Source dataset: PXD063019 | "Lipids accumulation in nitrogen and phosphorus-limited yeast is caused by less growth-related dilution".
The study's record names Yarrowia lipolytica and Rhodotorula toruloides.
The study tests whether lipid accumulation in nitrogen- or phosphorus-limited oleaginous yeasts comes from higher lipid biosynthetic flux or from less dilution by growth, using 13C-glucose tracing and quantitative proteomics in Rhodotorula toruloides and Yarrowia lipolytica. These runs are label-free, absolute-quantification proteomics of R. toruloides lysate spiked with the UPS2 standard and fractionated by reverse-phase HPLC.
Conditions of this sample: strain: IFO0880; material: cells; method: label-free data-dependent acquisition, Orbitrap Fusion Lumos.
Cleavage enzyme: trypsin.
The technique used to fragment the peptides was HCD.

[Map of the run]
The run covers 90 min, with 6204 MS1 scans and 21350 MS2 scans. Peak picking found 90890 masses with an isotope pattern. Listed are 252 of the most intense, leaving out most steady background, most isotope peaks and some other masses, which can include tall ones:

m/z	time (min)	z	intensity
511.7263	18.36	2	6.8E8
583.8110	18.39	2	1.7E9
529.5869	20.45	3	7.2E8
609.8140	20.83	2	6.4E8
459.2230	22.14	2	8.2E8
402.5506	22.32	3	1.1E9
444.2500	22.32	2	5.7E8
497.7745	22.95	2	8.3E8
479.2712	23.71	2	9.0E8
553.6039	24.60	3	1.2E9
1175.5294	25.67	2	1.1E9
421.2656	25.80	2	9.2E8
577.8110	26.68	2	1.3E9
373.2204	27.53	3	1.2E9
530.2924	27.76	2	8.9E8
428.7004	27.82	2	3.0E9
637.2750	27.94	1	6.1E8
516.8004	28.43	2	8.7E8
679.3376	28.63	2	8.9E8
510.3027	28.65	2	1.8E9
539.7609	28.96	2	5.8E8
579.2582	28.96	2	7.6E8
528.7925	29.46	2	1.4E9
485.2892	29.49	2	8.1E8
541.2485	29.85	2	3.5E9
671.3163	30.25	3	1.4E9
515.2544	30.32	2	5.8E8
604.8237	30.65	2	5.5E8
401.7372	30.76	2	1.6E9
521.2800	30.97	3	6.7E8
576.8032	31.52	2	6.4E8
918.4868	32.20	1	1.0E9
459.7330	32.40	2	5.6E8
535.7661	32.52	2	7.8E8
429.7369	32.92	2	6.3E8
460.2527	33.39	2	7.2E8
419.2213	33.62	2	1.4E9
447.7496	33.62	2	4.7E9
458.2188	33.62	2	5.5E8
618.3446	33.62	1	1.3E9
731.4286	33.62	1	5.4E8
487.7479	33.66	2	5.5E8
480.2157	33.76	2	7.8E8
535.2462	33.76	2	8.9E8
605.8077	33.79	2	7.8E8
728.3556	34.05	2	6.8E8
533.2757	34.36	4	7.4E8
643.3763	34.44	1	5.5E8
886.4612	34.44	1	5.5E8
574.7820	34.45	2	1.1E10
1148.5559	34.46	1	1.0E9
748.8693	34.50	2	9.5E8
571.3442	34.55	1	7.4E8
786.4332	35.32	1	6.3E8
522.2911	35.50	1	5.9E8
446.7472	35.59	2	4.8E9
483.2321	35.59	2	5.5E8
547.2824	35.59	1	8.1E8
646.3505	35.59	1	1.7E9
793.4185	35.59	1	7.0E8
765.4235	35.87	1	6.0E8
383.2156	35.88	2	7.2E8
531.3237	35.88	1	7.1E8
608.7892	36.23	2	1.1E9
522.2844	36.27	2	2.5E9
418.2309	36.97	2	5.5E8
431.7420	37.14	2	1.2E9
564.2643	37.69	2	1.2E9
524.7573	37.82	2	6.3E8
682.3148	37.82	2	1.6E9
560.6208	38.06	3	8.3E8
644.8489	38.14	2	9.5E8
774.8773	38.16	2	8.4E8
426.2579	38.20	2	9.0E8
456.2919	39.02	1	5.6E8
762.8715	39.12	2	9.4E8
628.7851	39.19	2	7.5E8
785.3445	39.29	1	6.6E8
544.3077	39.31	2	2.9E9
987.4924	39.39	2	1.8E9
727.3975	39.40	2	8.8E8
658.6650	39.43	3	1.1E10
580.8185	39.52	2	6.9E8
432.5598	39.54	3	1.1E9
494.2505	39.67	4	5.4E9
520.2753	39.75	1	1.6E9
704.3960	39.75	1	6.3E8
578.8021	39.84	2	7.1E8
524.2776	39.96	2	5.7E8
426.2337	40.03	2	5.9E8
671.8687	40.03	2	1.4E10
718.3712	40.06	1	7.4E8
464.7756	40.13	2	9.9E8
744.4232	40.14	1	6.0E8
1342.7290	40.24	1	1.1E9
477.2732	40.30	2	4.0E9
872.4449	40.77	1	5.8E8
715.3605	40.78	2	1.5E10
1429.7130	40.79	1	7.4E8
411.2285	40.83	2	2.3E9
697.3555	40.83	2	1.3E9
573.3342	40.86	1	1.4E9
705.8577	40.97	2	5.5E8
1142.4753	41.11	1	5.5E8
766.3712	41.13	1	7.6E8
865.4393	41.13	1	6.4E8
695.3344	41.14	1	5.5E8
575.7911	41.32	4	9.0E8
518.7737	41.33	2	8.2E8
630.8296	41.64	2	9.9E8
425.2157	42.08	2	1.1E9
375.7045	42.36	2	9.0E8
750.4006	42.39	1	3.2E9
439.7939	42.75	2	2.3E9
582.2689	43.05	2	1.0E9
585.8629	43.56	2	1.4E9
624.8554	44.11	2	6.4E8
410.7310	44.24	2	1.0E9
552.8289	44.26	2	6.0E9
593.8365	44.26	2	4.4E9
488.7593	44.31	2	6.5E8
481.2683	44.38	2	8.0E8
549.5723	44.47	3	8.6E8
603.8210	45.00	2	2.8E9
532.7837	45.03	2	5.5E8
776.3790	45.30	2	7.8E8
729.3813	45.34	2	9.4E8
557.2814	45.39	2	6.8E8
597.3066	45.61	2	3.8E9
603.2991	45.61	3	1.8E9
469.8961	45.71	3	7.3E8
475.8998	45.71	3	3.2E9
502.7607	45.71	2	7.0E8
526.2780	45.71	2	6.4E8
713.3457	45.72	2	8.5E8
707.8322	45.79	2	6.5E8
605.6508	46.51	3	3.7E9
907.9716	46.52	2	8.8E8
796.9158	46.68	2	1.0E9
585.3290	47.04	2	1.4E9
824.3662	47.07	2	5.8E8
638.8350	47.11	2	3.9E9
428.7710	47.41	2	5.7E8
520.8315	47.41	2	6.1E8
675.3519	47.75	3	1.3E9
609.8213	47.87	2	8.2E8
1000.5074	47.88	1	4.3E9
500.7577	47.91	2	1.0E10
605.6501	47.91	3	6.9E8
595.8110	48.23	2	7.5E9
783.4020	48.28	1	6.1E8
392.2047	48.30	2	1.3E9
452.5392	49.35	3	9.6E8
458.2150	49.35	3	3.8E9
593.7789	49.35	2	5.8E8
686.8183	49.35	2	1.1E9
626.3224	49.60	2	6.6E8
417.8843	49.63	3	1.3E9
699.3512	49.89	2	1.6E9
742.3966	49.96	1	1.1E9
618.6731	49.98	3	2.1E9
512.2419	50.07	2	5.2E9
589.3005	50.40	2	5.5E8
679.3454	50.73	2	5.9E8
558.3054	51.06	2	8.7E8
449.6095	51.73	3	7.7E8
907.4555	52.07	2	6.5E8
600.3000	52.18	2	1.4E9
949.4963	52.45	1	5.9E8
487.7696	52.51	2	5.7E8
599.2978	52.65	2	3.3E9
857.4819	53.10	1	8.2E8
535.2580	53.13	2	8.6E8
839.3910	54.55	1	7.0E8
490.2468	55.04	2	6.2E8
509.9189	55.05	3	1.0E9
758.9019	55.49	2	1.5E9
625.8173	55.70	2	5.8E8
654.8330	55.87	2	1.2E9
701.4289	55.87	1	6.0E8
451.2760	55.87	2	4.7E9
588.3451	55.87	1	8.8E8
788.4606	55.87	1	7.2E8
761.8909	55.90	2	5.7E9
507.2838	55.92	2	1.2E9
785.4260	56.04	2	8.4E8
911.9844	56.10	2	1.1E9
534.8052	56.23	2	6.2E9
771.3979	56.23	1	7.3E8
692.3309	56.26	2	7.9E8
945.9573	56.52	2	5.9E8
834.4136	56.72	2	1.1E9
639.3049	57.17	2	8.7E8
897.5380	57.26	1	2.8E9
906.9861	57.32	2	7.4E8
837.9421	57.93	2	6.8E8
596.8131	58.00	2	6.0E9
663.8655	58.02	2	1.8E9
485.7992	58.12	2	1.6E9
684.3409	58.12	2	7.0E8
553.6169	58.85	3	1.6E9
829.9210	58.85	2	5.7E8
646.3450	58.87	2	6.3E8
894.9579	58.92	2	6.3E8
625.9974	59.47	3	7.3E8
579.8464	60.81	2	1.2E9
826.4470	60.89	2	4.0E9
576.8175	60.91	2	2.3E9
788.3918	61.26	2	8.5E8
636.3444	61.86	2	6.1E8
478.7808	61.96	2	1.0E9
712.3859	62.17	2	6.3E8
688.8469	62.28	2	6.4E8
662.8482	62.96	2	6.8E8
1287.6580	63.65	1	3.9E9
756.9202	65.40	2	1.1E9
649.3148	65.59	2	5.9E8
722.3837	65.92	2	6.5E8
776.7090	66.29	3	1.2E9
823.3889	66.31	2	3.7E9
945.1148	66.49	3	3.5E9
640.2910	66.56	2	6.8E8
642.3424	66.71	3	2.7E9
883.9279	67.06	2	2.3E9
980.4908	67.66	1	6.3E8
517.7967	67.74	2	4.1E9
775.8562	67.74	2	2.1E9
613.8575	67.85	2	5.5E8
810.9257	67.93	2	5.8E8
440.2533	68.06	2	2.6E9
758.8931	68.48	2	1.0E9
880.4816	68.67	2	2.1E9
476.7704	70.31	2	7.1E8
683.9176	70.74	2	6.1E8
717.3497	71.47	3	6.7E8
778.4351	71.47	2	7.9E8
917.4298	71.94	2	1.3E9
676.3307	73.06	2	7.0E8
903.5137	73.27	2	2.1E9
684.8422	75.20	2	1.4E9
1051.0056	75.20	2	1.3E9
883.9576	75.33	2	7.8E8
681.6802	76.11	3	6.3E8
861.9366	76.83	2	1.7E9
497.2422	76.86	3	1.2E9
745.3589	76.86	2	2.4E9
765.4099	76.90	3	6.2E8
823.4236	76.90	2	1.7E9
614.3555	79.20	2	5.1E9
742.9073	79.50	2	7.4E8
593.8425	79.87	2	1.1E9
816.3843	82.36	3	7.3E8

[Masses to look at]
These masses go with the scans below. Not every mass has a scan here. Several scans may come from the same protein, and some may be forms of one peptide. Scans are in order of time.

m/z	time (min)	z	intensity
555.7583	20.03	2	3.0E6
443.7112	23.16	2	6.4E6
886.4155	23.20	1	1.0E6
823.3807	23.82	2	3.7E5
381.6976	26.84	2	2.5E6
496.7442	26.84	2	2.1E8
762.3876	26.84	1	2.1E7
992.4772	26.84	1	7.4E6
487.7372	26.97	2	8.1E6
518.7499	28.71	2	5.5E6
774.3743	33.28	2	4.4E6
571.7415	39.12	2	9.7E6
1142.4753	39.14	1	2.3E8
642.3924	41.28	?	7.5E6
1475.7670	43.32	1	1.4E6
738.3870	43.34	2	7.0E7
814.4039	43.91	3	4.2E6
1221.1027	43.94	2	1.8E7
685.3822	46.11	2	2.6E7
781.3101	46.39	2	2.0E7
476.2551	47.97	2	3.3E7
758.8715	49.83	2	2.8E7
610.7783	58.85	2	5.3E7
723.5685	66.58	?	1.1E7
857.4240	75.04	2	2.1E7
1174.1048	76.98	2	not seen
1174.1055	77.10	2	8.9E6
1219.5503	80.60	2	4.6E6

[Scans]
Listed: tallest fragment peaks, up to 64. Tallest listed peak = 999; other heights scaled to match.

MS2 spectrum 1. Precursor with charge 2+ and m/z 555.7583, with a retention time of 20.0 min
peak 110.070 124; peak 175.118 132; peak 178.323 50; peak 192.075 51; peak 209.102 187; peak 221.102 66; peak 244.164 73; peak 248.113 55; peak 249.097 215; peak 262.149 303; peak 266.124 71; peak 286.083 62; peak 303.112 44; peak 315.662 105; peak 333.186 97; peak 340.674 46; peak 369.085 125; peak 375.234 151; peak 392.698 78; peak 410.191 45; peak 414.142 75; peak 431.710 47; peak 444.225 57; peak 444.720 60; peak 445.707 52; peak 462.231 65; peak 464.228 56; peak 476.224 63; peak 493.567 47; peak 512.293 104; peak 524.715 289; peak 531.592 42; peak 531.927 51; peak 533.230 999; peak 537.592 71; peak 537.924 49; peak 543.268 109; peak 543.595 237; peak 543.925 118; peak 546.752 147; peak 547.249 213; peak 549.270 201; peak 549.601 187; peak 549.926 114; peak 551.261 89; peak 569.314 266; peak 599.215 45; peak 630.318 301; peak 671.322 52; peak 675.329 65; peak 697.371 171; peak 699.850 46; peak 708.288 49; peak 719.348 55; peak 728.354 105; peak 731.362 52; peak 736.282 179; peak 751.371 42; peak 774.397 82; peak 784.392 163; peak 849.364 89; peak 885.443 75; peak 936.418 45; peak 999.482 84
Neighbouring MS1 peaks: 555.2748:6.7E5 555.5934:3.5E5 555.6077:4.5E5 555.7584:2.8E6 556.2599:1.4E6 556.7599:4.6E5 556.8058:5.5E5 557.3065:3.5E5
Best candidate: C[Nethylmaleimide]GQQGHISR
Confidence in the match: firm, 99%
Protein: RHTO0S02e14202g1_1 (RHTO0S_02e14202g, A0A061AIK3)
Interpreted peaks: {"y1+": 175.118, "y2+": 262.149, "y3+": 375.234, "y4+": 512.293, "y5+": 569.314, "y6+": 697.371, "b2+": 286.083, "b3+": 414.142, "b5+": 599.215, "b6+": 736.282, "b7+": 849.364, "y6-NH3++": 340.674, "a6+": 708.288, "p-H2O++": 546.752, "p-NH3++": 547.249, "Imm-H": 110.070}

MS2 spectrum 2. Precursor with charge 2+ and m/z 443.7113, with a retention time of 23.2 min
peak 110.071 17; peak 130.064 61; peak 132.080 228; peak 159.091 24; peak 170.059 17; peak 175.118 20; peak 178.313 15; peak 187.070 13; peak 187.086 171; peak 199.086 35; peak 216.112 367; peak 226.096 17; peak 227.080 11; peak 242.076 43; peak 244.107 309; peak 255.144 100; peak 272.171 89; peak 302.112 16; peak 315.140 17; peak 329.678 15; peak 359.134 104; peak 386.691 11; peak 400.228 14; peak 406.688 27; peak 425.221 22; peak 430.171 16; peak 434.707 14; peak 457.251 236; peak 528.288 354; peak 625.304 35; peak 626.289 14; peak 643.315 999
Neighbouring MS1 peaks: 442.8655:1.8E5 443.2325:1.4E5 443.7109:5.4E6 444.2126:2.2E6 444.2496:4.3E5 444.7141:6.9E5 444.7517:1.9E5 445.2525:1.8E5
Best candidate: GWDAGQPR
Confidence in the match: firm, 99%
Protein: Endonuclease/exonuclease/phosphatase (AAT19DRAFT_8423, A0A2T0AH83)
Interpreted peaks: {"y1+": 175.118, "y2+": 272.171, "y3+": 400.228, "y4+": 457.251, "y5+": 528.288, "y6+": 643.315, "b2+": 244.107, "b3+": 359.134, "b4+": 430.171, "y2-NH3+": 255.144, "y6-H2O+": 625.304, "y6-NH3+": 626.289, "y7-NH3++": 406.688, "b2-H2O+": 226.096, "a2+": 216.112, "p-H2O++": 434.707, "DA internal": 187.070, "WD internal": 302.112, "Imm-W": 159.091}

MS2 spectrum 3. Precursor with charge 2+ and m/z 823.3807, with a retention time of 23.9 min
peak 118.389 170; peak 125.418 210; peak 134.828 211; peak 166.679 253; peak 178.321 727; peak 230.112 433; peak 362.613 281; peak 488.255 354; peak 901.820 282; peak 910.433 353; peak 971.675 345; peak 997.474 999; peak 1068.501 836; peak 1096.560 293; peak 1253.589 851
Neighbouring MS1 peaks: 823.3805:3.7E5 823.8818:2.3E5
Best candidate: TGAYGQASTSAYGQQR
Confidence in the match: good, 90%
Protein: Protein transport protein SEC31 (AAT19DRAFT_12671, A0A2T0AGX2)
Interpreted peaks: {"y4+": 488.255, "y8+": 910.433, "y10+": 1068.501, "y12+": 1253.589, "b3+": 230.112}

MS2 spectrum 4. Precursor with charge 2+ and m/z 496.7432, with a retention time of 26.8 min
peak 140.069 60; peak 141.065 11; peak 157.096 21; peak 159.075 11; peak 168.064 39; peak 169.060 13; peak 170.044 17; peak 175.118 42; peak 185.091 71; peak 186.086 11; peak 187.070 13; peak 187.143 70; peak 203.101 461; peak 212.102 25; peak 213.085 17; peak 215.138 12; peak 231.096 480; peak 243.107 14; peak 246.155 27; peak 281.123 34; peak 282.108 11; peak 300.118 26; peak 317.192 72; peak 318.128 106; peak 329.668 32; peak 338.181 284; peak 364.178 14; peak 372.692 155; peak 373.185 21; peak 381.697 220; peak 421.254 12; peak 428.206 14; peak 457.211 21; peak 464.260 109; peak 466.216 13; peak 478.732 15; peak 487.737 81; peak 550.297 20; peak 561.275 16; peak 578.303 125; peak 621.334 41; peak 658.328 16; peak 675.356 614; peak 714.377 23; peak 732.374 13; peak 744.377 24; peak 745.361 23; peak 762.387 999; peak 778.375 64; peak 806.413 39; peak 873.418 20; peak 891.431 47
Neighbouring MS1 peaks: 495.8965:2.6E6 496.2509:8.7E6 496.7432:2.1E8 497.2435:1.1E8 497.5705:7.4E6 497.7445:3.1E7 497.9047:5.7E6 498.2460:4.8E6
Best candidate: TESPNFAAR
Confidence in the match: firm, 99%
Protein: Protein transport protein SEC31 (AAT19DRAFT_12671, A0A2T0AGX2)
Interpreted peaks: {"y1+": 175.118, "y2+": 246.155, "y3+": 317.192, "y4+": 464.260, "y5+": 578.303, "y6+": 675.356, "y6++": 338.181, "y7+": 762.387, "y7++": 381.697, "y8+": 891.431, "b2+": 231.096, "b3+": 318.128, "y5-NH3+": 561.275, "y6-NH3+": 658.328, "y6-NH3++": 329.668, "y7-H2O+": 744.377, "y7-NH3+": 745.361, "y7-H2O++": 372.692, "y7-NH3++": 373.185, "y8-H2O+": 873.418, "b2-H2O+": 213.085, "b3-H2O+": 300.118, "a2+": 203.101, "p-H2O++": 487.737, "SP-CO internal": 157.096, "SP internal": 185.091, "PN internal": 212.102}

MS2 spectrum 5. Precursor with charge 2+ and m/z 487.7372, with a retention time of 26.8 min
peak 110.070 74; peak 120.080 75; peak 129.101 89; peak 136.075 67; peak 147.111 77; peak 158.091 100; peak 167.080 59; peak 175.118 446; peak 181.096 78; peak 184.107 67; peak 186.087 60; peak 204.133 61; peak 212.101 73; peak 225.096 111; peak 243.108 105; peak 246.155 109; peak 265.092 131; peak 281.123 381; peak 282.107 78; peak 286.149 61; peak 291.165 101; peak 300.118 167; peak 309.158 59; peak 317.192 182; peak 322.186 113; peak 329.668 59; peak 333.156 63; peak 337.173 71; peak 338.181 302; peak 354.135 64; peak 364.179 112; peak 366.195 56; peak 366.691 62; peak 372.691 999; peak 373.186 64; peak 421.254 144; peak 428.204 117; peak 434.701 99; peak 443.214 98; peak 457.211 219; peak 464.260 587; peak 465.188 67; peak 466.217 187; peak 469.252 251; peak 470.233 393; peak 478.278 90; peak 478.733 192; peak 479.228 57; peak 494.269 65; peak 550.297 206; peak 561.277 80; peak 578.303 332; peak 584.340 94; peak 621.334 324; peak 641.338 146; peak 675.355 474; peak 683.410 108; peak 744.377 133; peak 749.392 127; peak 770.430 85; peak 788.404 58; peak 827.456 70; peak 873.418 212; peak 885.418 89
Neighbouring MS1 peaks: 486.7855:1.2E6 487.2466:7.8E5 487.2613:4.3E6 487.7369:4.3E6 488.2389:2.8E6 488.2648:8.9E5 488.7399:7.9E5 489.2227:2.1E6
Relative to scan 4, this peptide measures about 18.01 Da lighter. The peaks in common include that scan's y1+, y2+, y3+, y4+, y5+, y6+ and y6++. Shifted by that mass, divided by the ion's charge: scan 4's b3+ to 300.118, y7+ to 744.377, y7++ to 372.691, y8+ to 873.418.
Best candidate: TES[Dehydrated]PNFAAR
Confidence in the match: good, 90%
Protein: Protein transport protein SEC31 (AAT19DRAFT_12671, A0A2T0AGX2)
Interpreted peaks: {"y1+": 175.118, "y2+": 246.155, "y3+": 317.192, "y4+": 464.260, "y5+": 578.303, "y6+": 675.355, "y6++": 338.181, "y7+": 744.377, "y7++": 372.691, "y8+": 873.418, "b3+": 300.118, "y1-NH3+": 158.091, "y5-NH3+": 561.277, "y6-NH3++": 329.668, "y7-NH3++": 364.179, "y8-H2O++": 428.204, "b3-H2O+": 282.107, "p-H2O++": 478.733, "p-NH3++": 479.228, "S[Dehydrated]P internal": 167.080, "PN-CO internal": 184.107, "PN internal": 212.101, "S[Dehydrated]PN internal": 281.123, "NFA internal": 333.156, "Imm-F": 120.080}

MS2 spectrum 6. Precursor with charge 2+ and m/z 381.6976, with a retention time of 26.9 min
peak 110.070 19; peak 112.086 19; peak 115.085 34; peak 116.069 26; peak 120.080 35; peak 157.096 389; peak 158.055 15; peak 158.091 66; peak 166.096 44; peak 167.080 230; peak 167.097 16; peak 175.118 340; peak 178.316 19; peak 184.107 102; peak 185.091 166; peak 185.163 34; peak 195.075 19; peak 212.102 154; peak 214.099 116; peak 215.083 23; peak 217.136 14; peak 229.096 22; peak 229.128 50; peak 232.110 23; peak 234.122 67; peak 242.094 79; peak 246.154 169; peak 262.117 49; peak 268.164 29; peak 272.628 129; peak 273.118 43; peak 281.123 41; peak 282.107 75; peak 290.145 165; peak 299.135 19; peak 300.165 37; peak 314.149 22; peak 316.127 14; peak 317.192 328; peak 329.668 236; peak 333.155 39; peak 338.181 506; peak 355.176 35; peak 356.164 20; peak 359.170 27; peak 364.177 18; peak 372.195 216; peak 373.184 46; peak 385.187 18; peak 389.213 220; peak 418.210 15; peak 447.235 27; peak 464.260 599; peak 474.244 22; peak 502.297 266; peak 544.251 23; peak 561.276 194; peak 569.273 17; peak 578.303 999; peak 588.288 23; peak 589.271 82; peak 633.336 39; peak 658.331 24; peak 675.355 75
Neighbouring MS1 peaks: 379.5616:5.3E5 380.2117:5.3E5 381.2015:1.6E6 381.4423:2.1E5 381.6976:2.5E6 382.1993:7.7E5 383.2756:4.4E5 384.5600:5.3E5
Relative to scan 4, the neutral mass is about 230.09 Da lighter. The two peak together, so the shorter may have broken off the longer in the ion source. Recurring here: that scan's y1+, y2+, y3+, y4+, y5+, y6+ and y6++.
Best candidate: SPNFAAR
Confidence in the match: firm, 99%
Protein: Protein transport protein SEC31 (AAT19DRAFT_12671, A0A2T0AGX2)
Interpreted peaks: {"y1+": 175.118, "y2+": 246.154, "y3+": 317.192, "y4+": 464.260, "y5+": 578.303, "y6+": 675.355, "y6++": 338.181, "b2+": 185.091, "b3+": 299.135, "y1-NH3+": 158.091, "y2-NH3+": 229.128, "y3-NH3+": 300.165, "y4-NH3+": 447.235, "y5-NH3+": 561.276, "y6-NH3+": 658.331, "y6-NH3++": 329.668, "b2-H2O+": 167.080, "b3-H2O+": 281.123, "b3-NH3+": 282.107, "a2+": 157.096, "p-NH3++": 373.184, "PN-CO internal": 184.107, "PN internal": 212.102, "NF-CO internal": 234.122, "NF internal": 262.117, "NFA internal": 333.155, "PNF internal": 359.170, "Imm-R-NH3": 112.086, "Imm-F": 120.080}

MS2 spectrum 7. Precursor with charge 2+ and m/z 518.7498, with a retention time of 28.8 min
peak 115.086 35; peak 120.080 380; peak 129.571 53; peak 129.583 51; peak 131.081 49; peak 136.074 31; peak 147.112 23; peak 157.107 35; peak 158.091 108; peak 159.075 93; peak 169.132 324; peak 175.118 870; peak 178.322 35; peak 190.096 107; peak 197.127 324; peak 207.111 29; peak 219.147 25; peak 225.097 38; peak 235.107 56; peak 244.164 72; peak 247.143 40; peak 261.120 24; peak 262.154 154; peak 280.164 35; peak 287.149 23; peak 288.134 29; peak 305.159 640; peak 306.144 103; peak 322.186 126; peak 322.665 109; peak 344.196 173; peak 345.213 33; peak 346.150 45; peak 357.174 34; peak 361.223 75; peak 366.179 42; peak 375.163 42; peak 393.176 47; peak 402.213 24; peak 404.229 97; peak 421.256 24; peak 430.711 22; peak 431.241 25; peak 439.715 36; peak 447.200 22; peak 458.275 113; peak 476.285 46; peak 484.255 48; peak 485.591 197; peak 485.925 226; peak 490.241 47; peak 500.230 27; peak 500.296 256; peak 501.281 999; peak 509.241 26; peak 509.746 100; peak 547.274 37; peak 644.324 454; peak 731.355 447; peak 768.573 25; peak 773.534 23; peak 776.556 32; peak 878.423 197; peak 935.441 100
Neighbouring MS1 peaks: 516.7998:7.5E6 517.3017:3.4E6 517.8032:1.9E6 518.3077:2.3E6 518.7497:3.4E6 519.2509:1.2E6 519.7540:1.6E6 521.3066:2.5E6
Best candidate: TGFSPSDTPK
Confidence in the match: firm, 99%
Protein: Endonuclease/exonuclease/phosphatase (AAT19DRAFT_8423, A0A2T0AH83)
Interpreted peaks: {"y1+": 147.112, "y2+": 244.164, "y3+": 345.213, "y5+": 547.274, "y6+": 644.324, "y6++": 322.665, "y7+": 731.355, "y7++": 366.179, "y8+": 878.423, "y8++": 439.715, "y9+": 935.441, "b2+": 159.075, "b3+": 306.144, "b4+": 393.176, "y7-H2O++": 357.174, "y8-H2O++": 430.711, "b3-H2O+": 288.134, "b4-H2O+": 375.163, "a2+": 131.081, "p-H2O++": 509.746, "Imm-F": 120.080}

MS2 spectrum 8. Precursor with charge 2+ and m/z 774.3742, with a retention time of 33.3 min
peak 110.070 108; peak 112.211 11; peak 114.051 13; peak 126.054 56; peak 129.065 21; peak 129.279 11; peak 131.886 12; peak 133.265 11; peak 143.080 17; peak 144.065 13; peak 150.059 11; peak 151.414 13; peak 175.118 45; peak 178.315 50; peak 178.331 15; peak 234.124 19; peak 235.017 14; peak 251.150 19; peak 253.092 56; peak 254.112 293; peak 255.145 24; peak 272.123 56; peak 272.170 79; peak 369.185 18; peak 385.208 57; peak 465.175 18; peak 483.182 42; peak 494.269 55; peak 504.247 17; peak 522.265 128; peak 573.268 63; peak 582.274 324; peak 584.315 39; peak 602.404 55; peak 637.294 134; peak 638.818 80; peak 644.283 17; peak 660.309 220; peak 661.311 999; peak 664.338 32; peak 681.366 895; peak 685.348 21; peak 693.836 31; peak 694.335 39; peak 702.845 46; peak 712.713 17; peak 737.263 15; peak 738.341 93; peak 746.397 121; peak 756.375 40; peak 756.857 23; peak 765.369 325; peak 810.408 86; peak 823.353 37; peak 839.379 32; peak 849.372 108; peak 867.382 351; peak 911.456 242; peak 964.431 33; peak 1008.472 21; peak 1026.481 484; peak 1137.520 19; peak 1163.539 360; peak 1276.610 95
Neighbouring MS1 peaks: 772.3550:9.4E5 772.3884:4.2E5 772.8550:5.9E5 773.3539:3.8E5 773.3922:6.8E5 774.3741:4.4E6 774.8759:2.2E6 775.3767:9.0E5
Best candidate: [Acetyl]-TQLHDTEPPTNPR
Confidence in the match: firm, 99%
Protein: Endonuclease/exonuclease/phosphatase (AAT19DRAFT_8423, A0A2T0AH83)
Interpreted peaks: {"y1+": 175.118, "y2+": 272.170, "y5+": 584.315, "y6+": 681.366, "y7+": 810.408, "y8+": 911.456, "y9+": 1026.481, "y10+": 1163.539, "y10++": 582.274, "y11++": 638.818, "y12++": 702.845, "b1+": 144.065, "b2+": 272.123, "b3+": 385.208, "b4+": 522.265, "b5+": 637.294, "b6+": 738.341, "b7+": 867.382, "b8+": 964.431, "y2-NH3+": 255.145, "y3-NH3+": 369.185, "y6-NH3+": 664.338, "y9-H2O+": 1008.472, "y12-H2O++": 693.836, "y12-NH3++": 694.335, "b2-H2O+": 254.112, "b7-H2O+": 849.372, "a4+": 494.269, "p-H2O++": 765.369, "LH internal": 251.150, "HD internal": 253.092, "HDTE internal": 483.182, "Imm-H": 110.070}

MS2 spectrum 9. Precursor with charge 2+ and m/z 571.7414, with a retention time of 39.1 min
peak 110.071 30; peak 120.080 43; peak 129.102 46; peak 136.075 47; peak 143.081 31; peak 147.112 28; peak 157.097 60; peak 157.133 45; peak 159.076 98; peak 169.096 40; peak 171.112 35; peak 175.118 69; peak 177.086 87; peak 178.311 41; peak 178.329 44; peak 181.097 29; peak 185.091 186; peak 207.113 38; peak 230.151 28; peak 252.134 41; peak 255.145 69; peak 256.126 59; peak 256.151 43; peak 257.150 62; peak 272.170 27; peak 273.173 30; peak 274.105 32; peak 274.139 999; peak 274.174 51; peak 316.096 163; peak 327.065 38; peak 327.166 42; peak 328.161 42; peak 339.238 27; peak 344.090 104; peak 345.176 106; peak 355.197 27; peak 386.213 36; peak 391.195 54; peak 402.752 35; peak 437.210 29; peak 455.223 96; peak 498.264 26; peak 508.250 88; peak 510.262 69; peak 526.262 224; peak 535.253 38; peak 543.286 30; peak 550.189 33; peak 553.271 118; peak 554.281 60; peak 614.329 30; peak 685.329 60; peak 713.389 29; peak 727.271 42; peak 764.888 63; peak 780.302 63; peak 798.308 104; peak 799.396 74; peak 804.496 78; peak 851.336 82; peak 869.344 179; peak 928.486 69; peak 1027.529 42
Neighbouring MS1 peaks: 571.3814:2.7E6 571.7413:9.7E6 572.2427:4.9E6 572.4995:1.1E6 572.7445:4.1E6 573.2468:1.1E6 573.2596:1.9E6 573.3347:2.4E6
Best candidate: DC[Nethylmaleimide]PTAGGAAPSA
Confidence in the match: good, 90%
Protein: RHTO0S02e14202g1_1 (RHTO0S_02e14202g, A0A061AIK3)
Interpreted peaks: {"y2+": 177.086, "y3+": 274.139, "y4+": 345.176, "y10+": 799.396, "b2+": 344.090, "b7+": 727.271, "b8+": 798.308, "b9+": 869.344, "y2-H2O+": 159.076, "y3-H2O+": 256.126, "y4-H2O+": 327.166, "y6-H2O+": 455.223, "b8-H2O+": 780.302, "b9-H2O+": 851.336, "a2+": 316.096, "AA internal": 143.081, "PS-CO internal": 157.097, "AP internal": 169.096, "PS internal": 185.091}

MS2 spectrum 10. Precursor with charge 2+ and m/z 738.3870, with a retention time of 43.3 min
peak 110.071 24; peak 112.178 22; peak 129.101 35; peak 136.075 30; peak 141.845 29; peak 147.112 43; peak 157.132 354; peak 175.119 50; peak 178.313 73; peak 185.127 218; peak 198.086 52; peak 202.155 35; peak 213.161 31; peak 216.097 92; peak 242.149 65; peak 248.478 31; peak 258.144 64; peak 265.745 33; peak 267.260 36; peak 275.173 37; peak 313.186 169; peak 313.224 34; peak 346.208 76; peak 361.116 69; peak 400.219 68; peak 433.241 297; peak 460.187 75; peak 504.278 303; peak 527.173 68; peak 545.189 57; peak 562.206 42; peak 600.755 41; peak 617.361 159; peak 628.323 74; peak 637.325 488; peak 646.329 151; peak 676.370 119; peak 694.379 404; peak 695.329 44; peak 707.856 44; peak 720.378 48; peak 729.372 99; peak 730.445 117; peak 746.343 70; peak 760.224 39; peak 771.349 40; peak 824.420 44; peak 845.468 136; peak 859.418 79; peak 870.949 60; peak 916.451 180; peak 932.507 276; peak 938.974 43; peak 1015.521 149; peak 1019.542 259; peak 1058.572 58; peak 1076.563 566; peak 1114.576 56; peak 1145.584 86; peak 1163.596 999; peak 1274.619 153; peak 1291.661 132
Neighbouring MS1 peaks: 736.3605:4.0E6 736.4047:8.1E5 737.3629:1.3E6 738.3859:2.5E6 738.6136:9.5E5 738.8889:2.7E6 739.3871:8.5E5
Best candidate: ALQSGSSDLLASAQK
Confidence in the match: firm, 99%
Protein: Protein transport protein SEC31 (AAT19DRAFT_12671, A0A2T0AGX2)
Interpreted peaks: {"y1+": 147.112, "y2+": 275.173, "y3+": 346.208, "y4+": 433.241, "y5+": 504.278, "y6+": 617.361, "y7+": 730.445, "y8+": 845.468, "y9+": 932.507, "y10+": 1019.542, "y11+": 1076.563, "y12+": 1163.596, "y13+": 1291.661, "y13++": 646.329, "b2+": 185.127, "b3+": 313.186, "b4+": 400.219, "b8+": 746.343, "b9+": 859.418, "y1-H2O+": 129.101, "y2-NH3+": 258.144, "y12-H2O+": 1145.584, "y13-NH3+": 1274.619, "y13-H2O++": 637.325, "a2+": 157.132, "p-H2O++": 729.372, "QS-H2O internal": 198.086, "QS internal": 216.097, "LQ internal": 242.149}

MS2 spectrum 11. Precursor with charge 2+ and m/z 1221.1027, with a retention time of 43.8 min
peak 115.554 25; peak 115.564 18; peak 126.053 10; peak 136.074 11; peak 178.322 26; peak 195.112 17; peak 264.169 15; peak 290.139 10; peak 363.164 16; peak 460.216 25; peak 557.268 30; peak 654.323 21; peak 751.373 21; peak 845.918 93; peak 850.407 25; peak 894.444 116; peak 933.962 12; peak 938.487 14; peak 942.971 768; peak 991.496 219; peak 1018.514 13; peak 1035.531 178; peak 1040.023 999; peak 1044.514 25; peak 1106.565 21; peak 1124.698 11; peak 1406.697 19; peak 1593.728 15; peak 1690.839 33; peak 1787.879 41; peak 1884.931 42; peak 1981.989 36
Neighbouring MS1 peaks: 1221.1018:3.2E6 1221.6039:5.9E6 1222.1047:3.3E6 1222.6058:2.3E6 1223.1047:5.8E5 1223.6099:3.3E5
Best candidate: YAQPPPPPPMTGTAPPPQQQANR
Confidence in the match: good, 90%
Protein: Protein transport protein SEC31 (AAT19DRAFT_12671, A0A2T0AGX2)
Interpreted peaks: {"y8+": 938.487, "y9+": 1035.531, "y10+": 1106.565, "y16+": 1690.839, "y16++": 845.918, "y17+": 1787.879, "y17++": 894.444, "y18+": 1884.931, "y18++": 942.971, "y19+": 1981.989, "y19++": 991.496, "y20++": 1040.023, "b3+": 363.164, "b4+": 460.216, "b5+": 557.268, "b6+": 654.323, "b7+": 751.373, "y9-NH3+": 1018.514, "y18-H2O++": 933.962, "PP internal": 195.112, "Imm-Y": 136.074}

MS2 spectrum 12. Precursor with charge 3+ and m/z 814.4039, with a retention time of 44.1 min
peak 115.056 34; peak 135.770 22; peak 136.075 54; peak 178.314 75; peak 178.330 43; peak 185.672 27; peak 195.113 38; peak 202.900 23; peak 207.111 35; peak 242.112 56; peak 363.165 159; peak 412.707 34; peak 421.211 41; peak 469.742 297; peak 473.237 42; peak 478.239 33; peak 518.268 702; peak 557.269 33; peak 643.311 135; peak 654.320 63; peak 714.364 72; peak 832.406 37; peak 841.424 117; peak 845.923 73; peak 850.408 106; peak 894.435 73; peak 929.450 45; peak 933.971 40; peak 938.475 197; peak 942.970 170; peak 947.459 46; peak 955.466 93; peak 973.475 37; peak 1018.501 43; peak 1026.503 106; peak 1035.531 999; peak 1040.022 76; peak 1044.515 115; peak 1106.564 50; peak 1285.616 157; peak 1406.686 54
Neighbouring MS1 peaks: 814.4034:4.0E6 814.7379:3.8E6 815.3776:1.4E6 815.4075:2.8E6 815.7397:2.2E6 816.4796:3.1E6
The same neutral mass as scan 11, in a different charge state and at about the same time. Shared peaks include scan 11's b6+, y8+, y9+, y10+, y16++, y17++, y18++ and y20++.
Best candidate: YAQPPPPPPMTGTAPPPQQQANR
Confidence in the match: good, 90%
Protein: Protein transport protein SEC31 (AAT19DRAFT_12671, A0A2T0AGX2)
Interpreted peaks: {"y7+": 841.424, "y7++": 421.211, "y8+": 938.475, "y8++": 469.742, "y9+": 1035.531, "y9++": 518.268, "y10+": 1106.564, "y16++": 845.923, "y17++": 894.435, "y18++": 942.970, "y20++": 1040.022, "b3+": 363.165, "b5+": 557.269, "b6+": 654.320, "y7-NH3++": 412.707, "y9-NH3+": 1018.501, "y18-H2O++": 933.971, "a2+": 207.111, "PP internal": 195.113, "Imm-Y": 136.075}

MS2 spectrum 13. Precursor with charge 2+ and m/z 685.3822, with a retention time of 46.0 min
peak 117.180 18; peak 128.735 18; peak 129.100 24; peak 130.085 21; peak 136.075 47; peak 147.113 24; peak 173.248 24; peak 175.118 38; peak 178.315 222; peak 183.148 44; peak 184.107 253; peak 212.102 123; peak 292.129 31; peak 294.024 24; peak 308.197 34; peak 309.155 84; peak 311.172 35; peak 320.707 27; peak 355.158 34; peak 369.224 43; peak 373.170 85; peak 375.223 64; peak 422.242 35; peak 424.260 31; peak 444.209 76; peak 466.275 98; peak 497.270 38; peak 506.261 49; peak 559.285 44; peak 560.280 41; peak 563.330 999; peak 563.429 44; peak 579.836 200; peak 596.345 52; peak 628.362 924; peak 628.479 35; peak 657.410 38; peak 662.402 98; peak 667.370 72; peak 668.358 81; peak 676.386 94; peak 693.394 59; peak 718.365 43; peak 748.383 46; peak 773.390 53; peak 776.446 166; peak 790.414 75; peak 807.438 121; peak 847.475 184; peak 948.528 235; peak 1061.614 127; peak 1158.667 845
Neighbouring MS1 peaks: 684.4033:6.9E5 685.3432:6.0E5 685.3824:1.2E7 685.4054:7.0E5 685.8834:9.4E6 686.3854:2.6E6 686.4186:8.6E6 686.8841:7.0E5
Best candidate: NPPLTANVPPPPR
Confidence in the match: firm, 99%
Protein: Protein transport protein SEC31 (AAT19DRAFT_12671, A0A2T0AGX2)
Interpreted peaks: {"y1+": 175.118, "y3+": 369.224, "y4+": 466.275, "y5+": 563.330, "y6+": 662.402, "y7+": 776.446, "y8+": 847.475, "y9+": 948.528, "y10+": 1061.614, "y11+": 1158.667, "y11++": 579.836, "y12++": 628.362, "b2+": 212.102, "b3+": 309.155, "b4+": 422.242, "b8+": 807.438, "b3-NH3+": 292.129, "b5-NH3+": 506.261, "b8-NH3+": 790.414, "a2+": 184.107, "p-H2O++": 676.386, "PPL internal": 308.197, "NVP internal": 311.172, "PLTAN internal": 497.270, "PLTANV internal": 596.345}

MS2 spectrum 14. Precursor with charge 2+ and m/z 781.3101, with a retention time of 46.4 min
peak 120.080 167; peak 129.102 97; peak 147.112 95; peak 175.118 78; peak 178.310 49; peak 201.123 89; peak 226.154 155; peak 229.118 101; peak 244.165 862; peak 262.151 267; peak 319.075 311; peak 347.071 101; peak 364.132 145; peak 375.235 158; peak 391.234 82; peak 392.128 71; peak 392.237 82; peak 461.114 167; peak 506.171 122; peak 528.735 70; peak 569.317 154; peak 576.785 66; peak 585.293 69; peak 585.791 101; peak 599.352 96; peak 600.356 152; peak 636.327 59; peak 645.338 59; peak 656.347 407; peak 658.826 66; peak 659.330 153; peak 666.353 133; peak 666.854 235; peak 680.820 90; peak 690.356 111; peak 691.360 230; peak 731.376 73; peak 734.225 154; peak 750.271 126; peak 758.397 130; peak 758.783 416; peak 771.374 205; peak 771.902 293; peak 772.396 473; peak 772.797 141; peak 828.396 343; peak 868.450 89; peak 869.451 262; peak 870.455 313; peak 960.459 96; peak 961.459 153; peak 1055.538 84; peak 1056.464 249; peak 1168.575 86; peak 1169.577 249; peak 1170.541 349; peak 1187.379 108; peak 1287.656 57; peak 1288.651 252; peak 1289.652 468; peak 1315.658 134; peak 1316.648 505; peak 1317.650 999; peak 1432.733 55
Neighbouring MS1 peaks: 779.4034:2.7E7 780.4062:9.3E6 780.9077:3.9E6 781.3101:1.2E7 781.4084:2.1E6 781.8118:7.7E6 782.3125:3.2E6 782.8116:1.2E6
Best candidate: C[Nethylmaleimide]YNC[Nethylmaleimide]GDSGHISR
Confidence in the match: firm, 99%
Protein: RHTO0S02e14202g1_1 (RHTO0S_02e14202g, A0A061AIK3)
Interpreted peaks: {"y1+": 175.118, "y2+": 262.151, "y3+": 375.235, "y5+": 569.317, "y6+": 656.347, "y7+": 771.374, "y8+": 828.396, "y9+": 1056.464, "y9++": 528.735, "b2+": 392.128, "b3+": 506.171, "b4+": 734.225, "b9+": 1187.379, "a2+": 364.132, "p-NH3++": 772.797}

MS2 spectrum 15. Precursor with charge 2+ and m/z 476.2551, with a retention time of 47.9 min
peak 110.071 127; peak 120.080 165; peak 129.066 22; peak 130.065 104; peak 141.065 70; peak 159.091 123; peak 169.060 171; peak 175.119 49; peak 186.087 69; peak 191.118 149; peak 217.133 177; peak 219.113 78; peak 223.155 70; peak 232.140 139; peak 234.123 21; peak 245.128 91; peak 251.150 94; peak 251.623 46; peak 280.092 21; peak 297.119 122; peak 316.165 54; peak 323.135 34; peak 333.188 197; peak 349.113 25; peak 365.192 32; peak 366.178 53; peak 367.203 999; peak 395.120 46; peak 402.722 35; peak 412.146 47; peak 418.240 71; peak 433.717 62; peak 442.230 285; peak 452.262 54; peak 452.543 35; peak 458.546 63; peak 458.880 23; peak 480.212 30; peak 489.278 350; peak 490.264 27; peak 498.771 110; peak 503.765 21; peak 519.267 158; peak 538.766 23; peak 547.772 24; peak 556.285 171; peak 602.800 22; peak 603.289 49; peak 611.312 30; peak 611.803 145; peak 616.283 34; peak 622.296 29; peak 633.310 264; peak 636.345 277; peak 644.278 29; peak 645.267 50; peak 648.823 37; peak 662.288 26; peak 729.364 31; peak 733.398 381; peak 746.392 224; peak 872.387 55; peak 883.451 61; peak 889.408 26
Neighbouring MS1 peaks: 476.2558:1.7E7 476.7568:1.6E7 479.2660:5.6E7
Best candidate: FAPFASGVR
Confidence in the match: firm, 98%
Protein: mRNA transport regulator 3 (FGENESH: predicted gene_2.71, A0A0K3CCZ3)
Interpreted peaks: {"y1+": 175.119, "y4+": 418.240, "y5+": 489.278, "y6+": 636.345, "y7+": 733.398, "y7++": 367.203, "y8++": 402.722, "b2+": 219.113, "b3+": 316.165, "b6-H2O+": 603.289, "a2+": 191.118, "Imm-F": 120.080}
Looks chimeric with: EGQDIHINWTGR (3+, m/z 475.90): y2+ 232.140, y3+ 333.188, y4+ 519.267, y5+ 633.310, y6+ 746.392, y7+ 883.451

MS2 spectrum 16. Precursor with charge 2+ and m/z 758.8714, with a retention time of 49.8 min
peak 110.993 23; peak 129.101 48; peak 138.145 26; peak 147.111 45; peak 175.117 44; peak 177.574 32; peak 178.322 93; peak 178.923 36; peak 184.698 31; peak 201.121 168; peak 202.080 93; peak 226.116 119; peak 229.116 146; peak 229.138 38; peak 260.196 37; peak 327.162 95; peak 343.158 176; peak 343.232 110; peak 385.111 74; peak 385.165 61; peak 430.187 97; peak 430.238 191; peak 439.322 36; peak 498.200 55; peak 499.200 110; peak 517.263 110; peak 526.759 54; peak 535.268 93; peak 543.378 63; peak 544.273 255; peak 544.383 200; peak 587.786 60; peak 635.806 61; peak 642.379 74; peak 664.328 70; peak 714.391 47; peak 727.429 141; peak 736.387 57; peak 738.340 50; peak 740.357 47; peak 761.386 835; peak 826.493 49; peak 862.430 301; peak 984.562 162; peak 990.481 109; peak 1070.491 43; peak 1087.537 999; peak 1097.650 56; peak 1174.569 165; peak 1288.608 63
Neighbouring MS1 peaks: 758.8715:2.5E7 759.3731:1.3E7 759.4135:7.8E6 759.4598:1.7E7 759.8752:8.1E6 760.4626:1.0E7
Best candidate: DLNSPQTPFSPGTR
Confidence in the match: firm, 99%
Protein: Protein transport protein SEC31 (AAT19DRAFT_12671, A0A2T0AGX2)
Interpreted peaks: {"y1+": 175.117, "y4+": 430.238, "y5+": 517.263, "y6+": 664.328, "y7+": 761.386, "y8+": 862.430, "y9+": 990.481, "y10+": 1087.537, "y10++": 544.273, "y11+": 1174.569, "y11++": 587.786, "y12+": 1288.608, "b2+": 229.116, "b3+": 343.158, "b4+": 430.187, "y10-H2O++": 535.268, "y12-H2O++": 635.806, "b7-H2O+": 738.340, "a2+": 201.121, "NS internal": 202.080, "PQ internal": 226.116, "PQT internal": 327.162}

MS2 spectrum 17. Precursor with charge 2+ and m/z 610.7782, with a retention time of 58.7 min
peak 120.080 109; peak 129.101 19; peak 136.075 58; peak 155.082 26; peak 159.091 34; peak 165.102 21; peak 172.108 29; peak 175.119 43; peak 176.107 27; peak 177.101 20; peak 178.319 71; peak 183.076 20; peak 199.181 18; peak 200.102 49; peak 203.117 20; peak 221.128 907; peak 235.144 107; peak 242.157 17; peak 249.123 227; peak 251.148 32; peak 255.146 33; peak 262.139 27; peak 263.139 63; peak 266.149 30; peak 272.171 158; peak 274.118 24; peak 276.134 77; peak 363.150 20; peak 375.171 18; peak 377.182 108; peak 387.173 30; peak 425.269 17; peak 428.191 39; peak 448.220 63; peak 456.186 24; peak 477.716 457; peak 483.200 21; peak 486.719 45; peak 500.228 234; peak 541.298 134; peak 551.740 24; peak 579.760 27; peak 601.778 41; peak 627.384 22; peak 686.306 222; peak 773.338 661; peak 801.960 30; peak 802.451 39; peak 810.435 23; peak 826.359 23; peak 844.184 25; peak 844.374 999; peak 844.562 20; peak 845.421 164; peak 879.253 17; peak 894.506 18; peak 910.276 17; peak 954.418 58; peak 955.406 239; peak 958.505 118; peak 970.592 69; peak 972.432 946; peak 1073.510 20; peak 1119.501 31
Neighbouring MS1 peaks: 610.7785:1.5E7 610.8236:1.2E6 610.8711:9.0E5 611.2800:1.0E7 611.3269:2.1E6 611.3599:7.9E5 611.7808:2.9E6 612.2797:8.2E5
Best candidate: TFQASWC[Nethylmaleimide]PR
Confidence in the match: firm, 99%
Protein: Protein transport protein SEC31 (AAT19DRAFT_12671, A0A2T0AGX2)
Interpreted peaks: {"y1+": 175.119, "y2+": 272.171, "y3+": 500.228, "y4+": 686.306, "y5+": 773.338, "y5++": 387.173, "y6+": 844.374, "y7+": 972.432, "y7++": 486.719, "y8+": 1119.501, "b2+": 249.123, "b3+": 377.182, "b4+": 448.220, "y2-NH3+": 255.146, "y3-NH3+": 483.200, "y6-H2O+": 826.359, "y7-H2O+": 954.418, "y7-NH3+": 955.406, "y7-H2O++": 477.716, "y8-NH3++": 551.740, "a2+": 221.128, "p-H2O++": 601.778, "QA-CO internal": 172.108, "QA internal": 200.102, "SW internal": 274.118, "FQ internal": 276.134, "Imm-F": 120.080, "Imm-W": 159.091}

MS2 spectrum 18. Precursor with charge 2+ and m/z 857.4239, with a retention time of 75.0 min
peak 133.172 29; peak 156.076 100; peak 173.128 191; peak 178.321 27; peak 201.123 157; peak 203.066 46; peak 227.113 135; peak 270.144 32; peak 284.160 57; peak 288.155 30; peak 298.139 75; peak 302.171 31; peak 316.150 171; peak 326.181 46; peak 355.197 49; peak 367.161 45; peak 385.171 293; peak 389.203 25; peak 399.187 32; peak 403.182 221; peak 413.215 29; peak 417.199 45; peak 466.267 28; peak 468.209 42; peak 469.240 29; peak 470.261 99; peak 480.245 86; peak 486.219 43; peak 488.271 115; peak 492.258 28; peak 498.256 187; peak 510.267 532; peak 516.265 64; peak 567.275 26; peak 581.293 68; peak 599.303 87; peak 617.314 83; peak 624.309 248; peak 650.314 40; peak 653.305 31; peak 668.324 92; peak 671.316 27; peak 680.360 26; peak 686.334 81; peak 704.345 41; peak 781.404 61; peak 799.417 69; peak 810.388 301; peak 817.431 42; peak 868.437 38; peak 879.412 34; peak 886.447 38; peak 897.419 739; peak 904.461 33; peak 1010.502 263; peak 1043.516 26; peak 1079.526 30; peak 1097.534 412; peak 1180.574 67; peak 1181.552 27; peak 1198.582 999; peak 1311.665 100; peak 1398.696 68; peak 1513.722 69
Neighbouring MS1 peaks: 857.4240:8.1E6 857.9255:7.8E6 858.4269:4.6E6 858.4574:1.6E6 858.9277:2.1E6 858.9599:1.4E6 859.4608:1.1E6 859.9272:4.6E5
Best candidate: SLDSITSLSWNPSVAH
Confidence in the match: firm, 99%
Protein: Protein transport protein SEC31 (AAT19DRAFT_12671, A0A2T0AGX2)
Interpreted peaks: {"y1+": 156.076, "y2+": 227.113, "y3+": 326.181, "y4+": 413.215, "y5+": 510.267, "y6+": 624.309, "y7+": 810.388, "y8+": 897.419, "y9+": 1010.502, "y10+": 1097.534, "y11+": 1198.582, "y12+": 1311.665, "y13+": 1398.696, "y14+": 1513.722, "b2+": 201.123, "b3+": 316.150, "b4+": 403.182, "b5+": 516.265, "b6+": 617.314, "b7+": 704.345, "b8+": 817.431, "b9+": 904.461, "y5-H2O+": 492.258, "y8-H2O+": 879.412, "y10-H2O+": 1079.526, "y11-H2O+": 1180.574, "y11-NH3+": 1181.552, "b3-H2O+": 298.139, "b4-H2O+": 385.171, "b5-H2O+": 498.256, "b6-H2O+": 599.303, "b7-H2O+": 686.334, "b8-H2O+": 799.417, "b9-H2O+": 886.447, "a2+": 173.128, "a3+": 288.155, "a5+": 488.271, "DS internal": 203.066, "PSV internal": 284.160, "SIT internal": 302.171, "PSVA internal": 355.197, "SITS internal": 389.203, "DSIT internal": 417.199}

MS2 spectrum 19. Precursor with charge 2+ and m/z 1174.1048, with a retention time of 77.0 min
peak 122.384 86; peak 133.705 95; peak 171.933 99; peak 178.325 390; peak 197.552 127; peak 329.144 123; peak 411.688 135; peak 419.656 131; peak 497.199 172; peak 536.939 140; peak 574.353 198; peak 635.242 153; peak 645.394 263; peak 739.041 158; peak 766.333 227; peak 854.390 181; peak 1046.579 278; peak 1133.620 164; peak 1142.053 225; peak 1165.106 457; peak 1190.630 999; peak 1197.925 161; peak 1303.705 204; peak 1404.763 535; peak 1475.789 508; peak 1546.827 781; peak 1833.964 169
Best candidate: QGQEASSIAATIGSGASSVASLNLK
Confidence in the match: good, 90%
Protein: Protein transport protein SEC31 (AAT19DRAFT_12671, A0A2T0AGX2)
Interpreted peaks: {"y5+": 574.353, "y6+": 645.394, "y11+": 1046.579, "y12+": 1133.620, "y13+": 1190.630, "y14+": 1303.705, "y15+": 1404.763, "y16+": 1475.789, "y17+": 1546.827, "y20+": 1833.964, "b5-NH3+": 497.199, "b9-H2O+": 854.390, "p-H2O++": 1165.106, "QEA internal": 329.144}

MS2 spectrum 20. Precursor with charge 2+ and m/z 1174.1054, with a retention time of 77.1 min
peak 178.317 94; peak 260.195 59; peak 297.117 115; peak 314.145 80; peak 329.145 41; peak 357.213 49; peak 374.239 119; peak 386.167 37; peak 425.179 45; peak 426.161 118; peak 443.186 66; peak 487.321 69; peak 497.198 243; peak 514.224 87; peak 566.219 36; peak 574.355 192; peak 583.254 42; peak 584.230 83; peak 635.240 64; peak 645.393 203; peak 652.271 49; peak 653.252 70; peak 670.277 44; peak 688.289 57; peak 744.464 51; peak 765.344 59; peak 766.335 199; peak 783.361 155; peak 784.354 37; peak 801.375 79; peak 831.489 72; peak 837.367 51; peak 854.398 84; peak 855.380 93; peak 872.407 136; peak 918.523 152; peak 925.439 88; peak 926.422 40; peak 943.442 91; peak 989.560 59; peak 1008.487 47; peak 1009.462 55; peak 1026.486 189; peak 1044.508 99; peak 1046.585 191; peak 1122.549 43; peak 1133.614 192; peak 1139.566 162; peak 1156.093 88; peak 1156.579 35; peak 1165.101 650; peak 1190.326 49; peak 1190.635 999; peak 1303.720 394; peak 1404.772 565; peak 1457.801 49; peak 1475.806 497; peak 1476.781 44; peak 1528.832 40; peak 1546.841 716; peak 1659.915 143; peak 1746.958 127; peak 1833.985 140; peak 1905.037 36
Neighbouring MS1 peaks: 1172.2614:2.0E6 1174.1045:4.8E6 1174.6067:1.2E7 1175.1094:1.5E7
The same precursor as scan 19 and at about the same time. Recurring here: scan 19's y11+, y12+, y13+, y14+, y15+, y16+, y17+ and y20+.
Best candidate: QGQEASSIAATIGSGASSVASLNLK
Confidence in the match: firm, 99%
Protein: Protein transport protein SEC31 (AAT19DRAFT_12671, A0A2T0AGX2)
Interpreted peaks: {"y2+": 260.195, "y3+": 374.239, "y4+": 487.321, "y5+": 574.355, "y6+": 645.393, "y7+": 744.464, "y8+": 831.489, "y9+": 918.523, "y10+": 989.560, "y11+": 1046.585, "y12+": 1133.614, "y13+": 1190.635, "y14+": 1303.720, "y15+": 1404.772, "y16+": 1475.806, "y17+": 1546.841, "y18+": 1659.915, "y19+": 1746.958, "y20+": 1833.985, "y21+": 1905.037, "b3+": 314.145, "b4+": 443.186, "b5+": 514.224, "b7+": 688.289, "b8+": 801.375, "b9+": 872.407, "b10+": 943.442, "b11+": 1044.508, "y3-NH3+": 357.213, "y16-H2O+": 1457.801, "y17-H2O+": 1528.832, "b3-NH3+": 297.117, "b4-H2O+": 425.179, "b4-NH3+": 426.161, "b5-NH3+": 497.198, "b6-H2O+": 583.254, "b6-NH3+": 584.230, "b7-H2O+": 670.277, "b8-H2O+": 783.361, "b8-NH3+": 784.354, "b9-H2O+": 854.398, "b9-NH3+": 855.380, "b10-H2O+": 925.439, "b10-NH3+": 926.422, "b11-H2O+": 1026.486, "b12-H2O+": 1139.566, "p-H2O++": 1165.101, "QEA internal": 329.145, "GQEA internal": 386.167}

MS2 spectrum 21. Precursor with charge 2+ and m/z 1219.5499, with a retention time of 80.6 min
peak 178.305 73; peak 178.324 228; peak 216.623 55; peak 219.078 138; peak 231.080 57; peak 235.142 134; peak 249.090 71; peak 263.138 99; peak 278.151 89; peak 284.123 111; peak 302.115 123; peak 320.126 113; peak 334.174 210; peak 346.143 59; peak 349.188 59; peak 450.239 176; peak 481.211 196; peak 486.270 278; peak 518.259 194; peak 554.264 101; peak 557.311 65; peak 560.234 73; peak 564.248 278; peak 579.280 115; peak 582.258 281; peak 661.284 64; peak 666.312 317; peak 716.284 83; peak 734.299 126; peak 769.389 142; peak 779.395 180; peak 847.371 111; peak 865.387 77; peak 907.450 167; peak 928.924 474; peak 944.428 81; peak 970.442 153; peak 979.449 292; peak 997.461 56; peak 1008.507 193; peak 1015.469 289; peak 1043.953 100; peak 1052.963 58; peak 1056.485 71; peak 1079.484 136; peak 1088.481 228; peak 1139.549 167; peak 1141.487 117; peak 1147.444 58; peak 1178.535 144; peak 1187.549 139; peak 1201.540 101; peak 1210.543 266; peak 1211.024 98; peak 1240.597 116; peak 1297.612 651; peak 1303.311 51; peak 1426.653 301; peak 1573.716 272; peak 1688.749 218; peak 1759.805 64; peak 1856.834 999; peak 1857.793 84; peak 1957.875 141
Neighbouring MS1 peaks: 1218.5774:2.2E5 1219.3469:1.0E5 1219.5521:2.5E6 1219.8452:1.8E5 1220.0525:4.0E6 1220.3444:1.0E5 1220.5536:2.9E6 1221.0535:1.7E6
Best candidate: YVAM[Oxidation]TPADFEGTMTQLSETAMK
Confidence in the match: firm, 99%
Protein: Protein transport protein SEC31 (AAT19DRAFT_12671, A0A2T0AGX2)
Interpreted peaks: {"y2+": 278.151, "y3+": 349.188, "y4+": 450.239, "y5+": 579.280, "y6+": 666.312, "y7+": 779.395, "y8+": 907.450, "y9+": 1008.507, "y10+": 1139.549, "y11+": 1240.597, "y12+": 1297.612, "y13+": 1426.653, "y14+": 1573.716, "y15+": 1688.749, "y16+": 1759.805, "y17+": 1856.834, "y17++": 928.924, "y18+": 1957.875, "y18++": 979.449, "y19++": 1052.963, "y20++": 1088.481, "b2+": 263.138, "b3+": 334.174, "b4+": 481.211, "b5+": 582.258, "b8+": 865.387, "b10+": 1141.487, "y18-H2O++": 970.442, "y19-H2O++": 1043.953, "y20-CH4SO++": 1056.485, "y20-H2O++": 1079.484, "b5-CH4SO+": 518.259, "b5-H2O+": 564.248, "b8-H2O+": 847.371, "a2+": 235.142, "a5+": 554.264, "p-CH4SO++": 1187.549, "p-H2O++": 1210.543, "p-NH3++": 1211.024, "AM[Oxidation] internal": 219.078, "M[Oxidation]T-H2O internal": 231.080, "M[Oxidation]T internal": 249.090, "PAD internal": 284.123, "AM[Oxidation]T-H2O internal": 302.115, "AM[Oxidation]T internal": 320.126, "M[Oxidation]TP internal": 346.143, "PADFE internal": 560.234}

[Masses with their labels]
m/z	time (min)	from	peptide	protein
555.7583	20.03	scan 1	C[Nethylmaleimide]GQQGHISR	RHTO0S02e14202g1_1 (A0A061AIK3)
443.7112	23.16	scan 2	GWDAGQPR	Endonuclease/exonuclease/phosphatase (A0A2T0AH83)
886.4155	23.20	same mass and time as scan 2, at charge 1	GWDAGQPR	Endonuclease/exonuclease/phosphatase (A0A2T0AH83)
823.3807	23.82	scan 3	TGAYGQASTSAYGQQR	Protein transport protein SEC31 (A0A2T0AGX2)
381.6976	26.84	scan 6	SPNFAAR	Protein transport protein SEC31 (A0A2T0AGX2)
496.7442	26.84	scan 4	TESPNFAAR	Protein transport protein SEC31 (A0A2T0AGX2)
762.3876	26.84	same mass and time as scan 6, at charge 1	SPNFAAR	Protein transport protein SEC31 (A0A2T0AGX2)
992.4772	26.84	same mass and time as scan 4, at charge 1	TESPNFAAR	Protein transport protein SEC31 (A0A2T0AGX2)
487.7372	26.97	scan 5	TES[Dehydrated]PNFAAR	Protein transport protein SEC31 (A0A2T0AGX2)
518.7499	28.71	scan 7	TGFSPSDTPK	Endonuclease/exonuclease/phosphatase (A0A2T0AH83)
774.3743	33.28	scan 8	[Acetyl]-TQLHDTEPPTNPR	Endonuclease/exonuclease/phosphatase (A0A2T0AH83)
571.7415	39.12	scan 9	DC[Nethylmaleimide]PTAGGAAPSA	RHTO0S02e14202g1_1 (A0A061AIK3)
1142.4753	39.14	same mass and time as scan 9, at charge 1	DC[Nethylmaleimide]PTAGGAAPSA	RHTO0S02e14202g1_1 (A0A061AIK3)
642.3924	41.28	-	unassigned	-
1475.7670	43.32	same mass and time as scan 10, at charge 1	ALQSGSSDLLASAQK	Protein transport protein SEC31 (A0A2T0AGX2)
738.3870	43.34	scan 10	ALQSGSSDLLASAQK	Protein transport protein SEC31 (A0A2T0AGX2)
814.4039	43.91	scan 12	YAQPPPPPPMTGTAPPPQQQANR	Protein transport protein SEC31 (A0A2T0AGX2)
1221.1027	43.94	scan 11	YAQPPPPPPMTGTAPPPQQQANR	Protein transport protein SEC31 (A0A2T0AGX2)
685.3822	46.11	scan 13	NPPLTANVPPPPR	Protein transport protein SEC31 (A0A2T0AGX2)
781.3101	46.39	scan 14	C[Nethylmaleimide]YNC[Nethylmaleimide]GDSGHISR	RHTO0S02e14202g1_1 (A0A061AIK3)
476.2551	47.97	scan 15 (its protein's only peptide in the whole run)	FAPFASGVR	mRNA transport regulator 3 (A0A0K3CCZ3) (rests on one peptide)
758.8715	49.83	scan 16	DLNSPQTPFSPGTR	Protein transport protein SEC31 (A0A2T0AGX2)
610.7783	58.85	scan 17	TFQASWC[Nethylmaleimide]PR	Protein transport protein SEC31 (A0A2T0AGX2)
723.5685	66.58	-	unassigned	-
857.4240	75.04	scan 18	SLDSITSLSWNPSVAH	Protein transport protein SEC31 (A0A2T0AGX2)
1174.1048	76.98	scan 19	QGQEASSIAATIGSGASSVASLNLK	Protein transport protein SEC31 (A0A2T0AGX2)
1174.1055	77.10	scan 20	QGQEASSIAATIGSGASSVASLNLK	Protein transport protein SEC31 (A0A2T0AGX2)
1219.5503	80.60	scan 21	YVAM[Oxidation]TPADFEGTMTQLSETAMK	Protein transport protein SEC31 (A0A2T0AGX2)

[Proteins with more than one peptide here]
- Scans 1, 9 and 14: 3 peptides of RHTO0S02e14202g1_1 (RHTO0S_02e14202g, A0A061AIK3). These scans cover residues 46-57, 149-157 and 180-191 of its 191 residues.
- Scans 2, 7 and 8: 3 peptides of Endonuclease/exonuclease/phosphatase (AAT19DRAFT_8423, A0A2T0AH83). These scans cover residues 57-69, 196-203 and 344-353 of its 429 residues.
- Scans 3, 4, 5, 6, 10, 11, 12, 13, 16, 17, 18, 19, 20 and 21: 11 peptides of Protein transport protein SEC31 (AAT19DRAFT_12671, A0A2T0AGX2). These scans cover residues 154-167, 170-185, 342-350, 655-679, 736-750, 952-973, 1000-1015, 1164-1185 and 1281-1303 of its 1681 residues.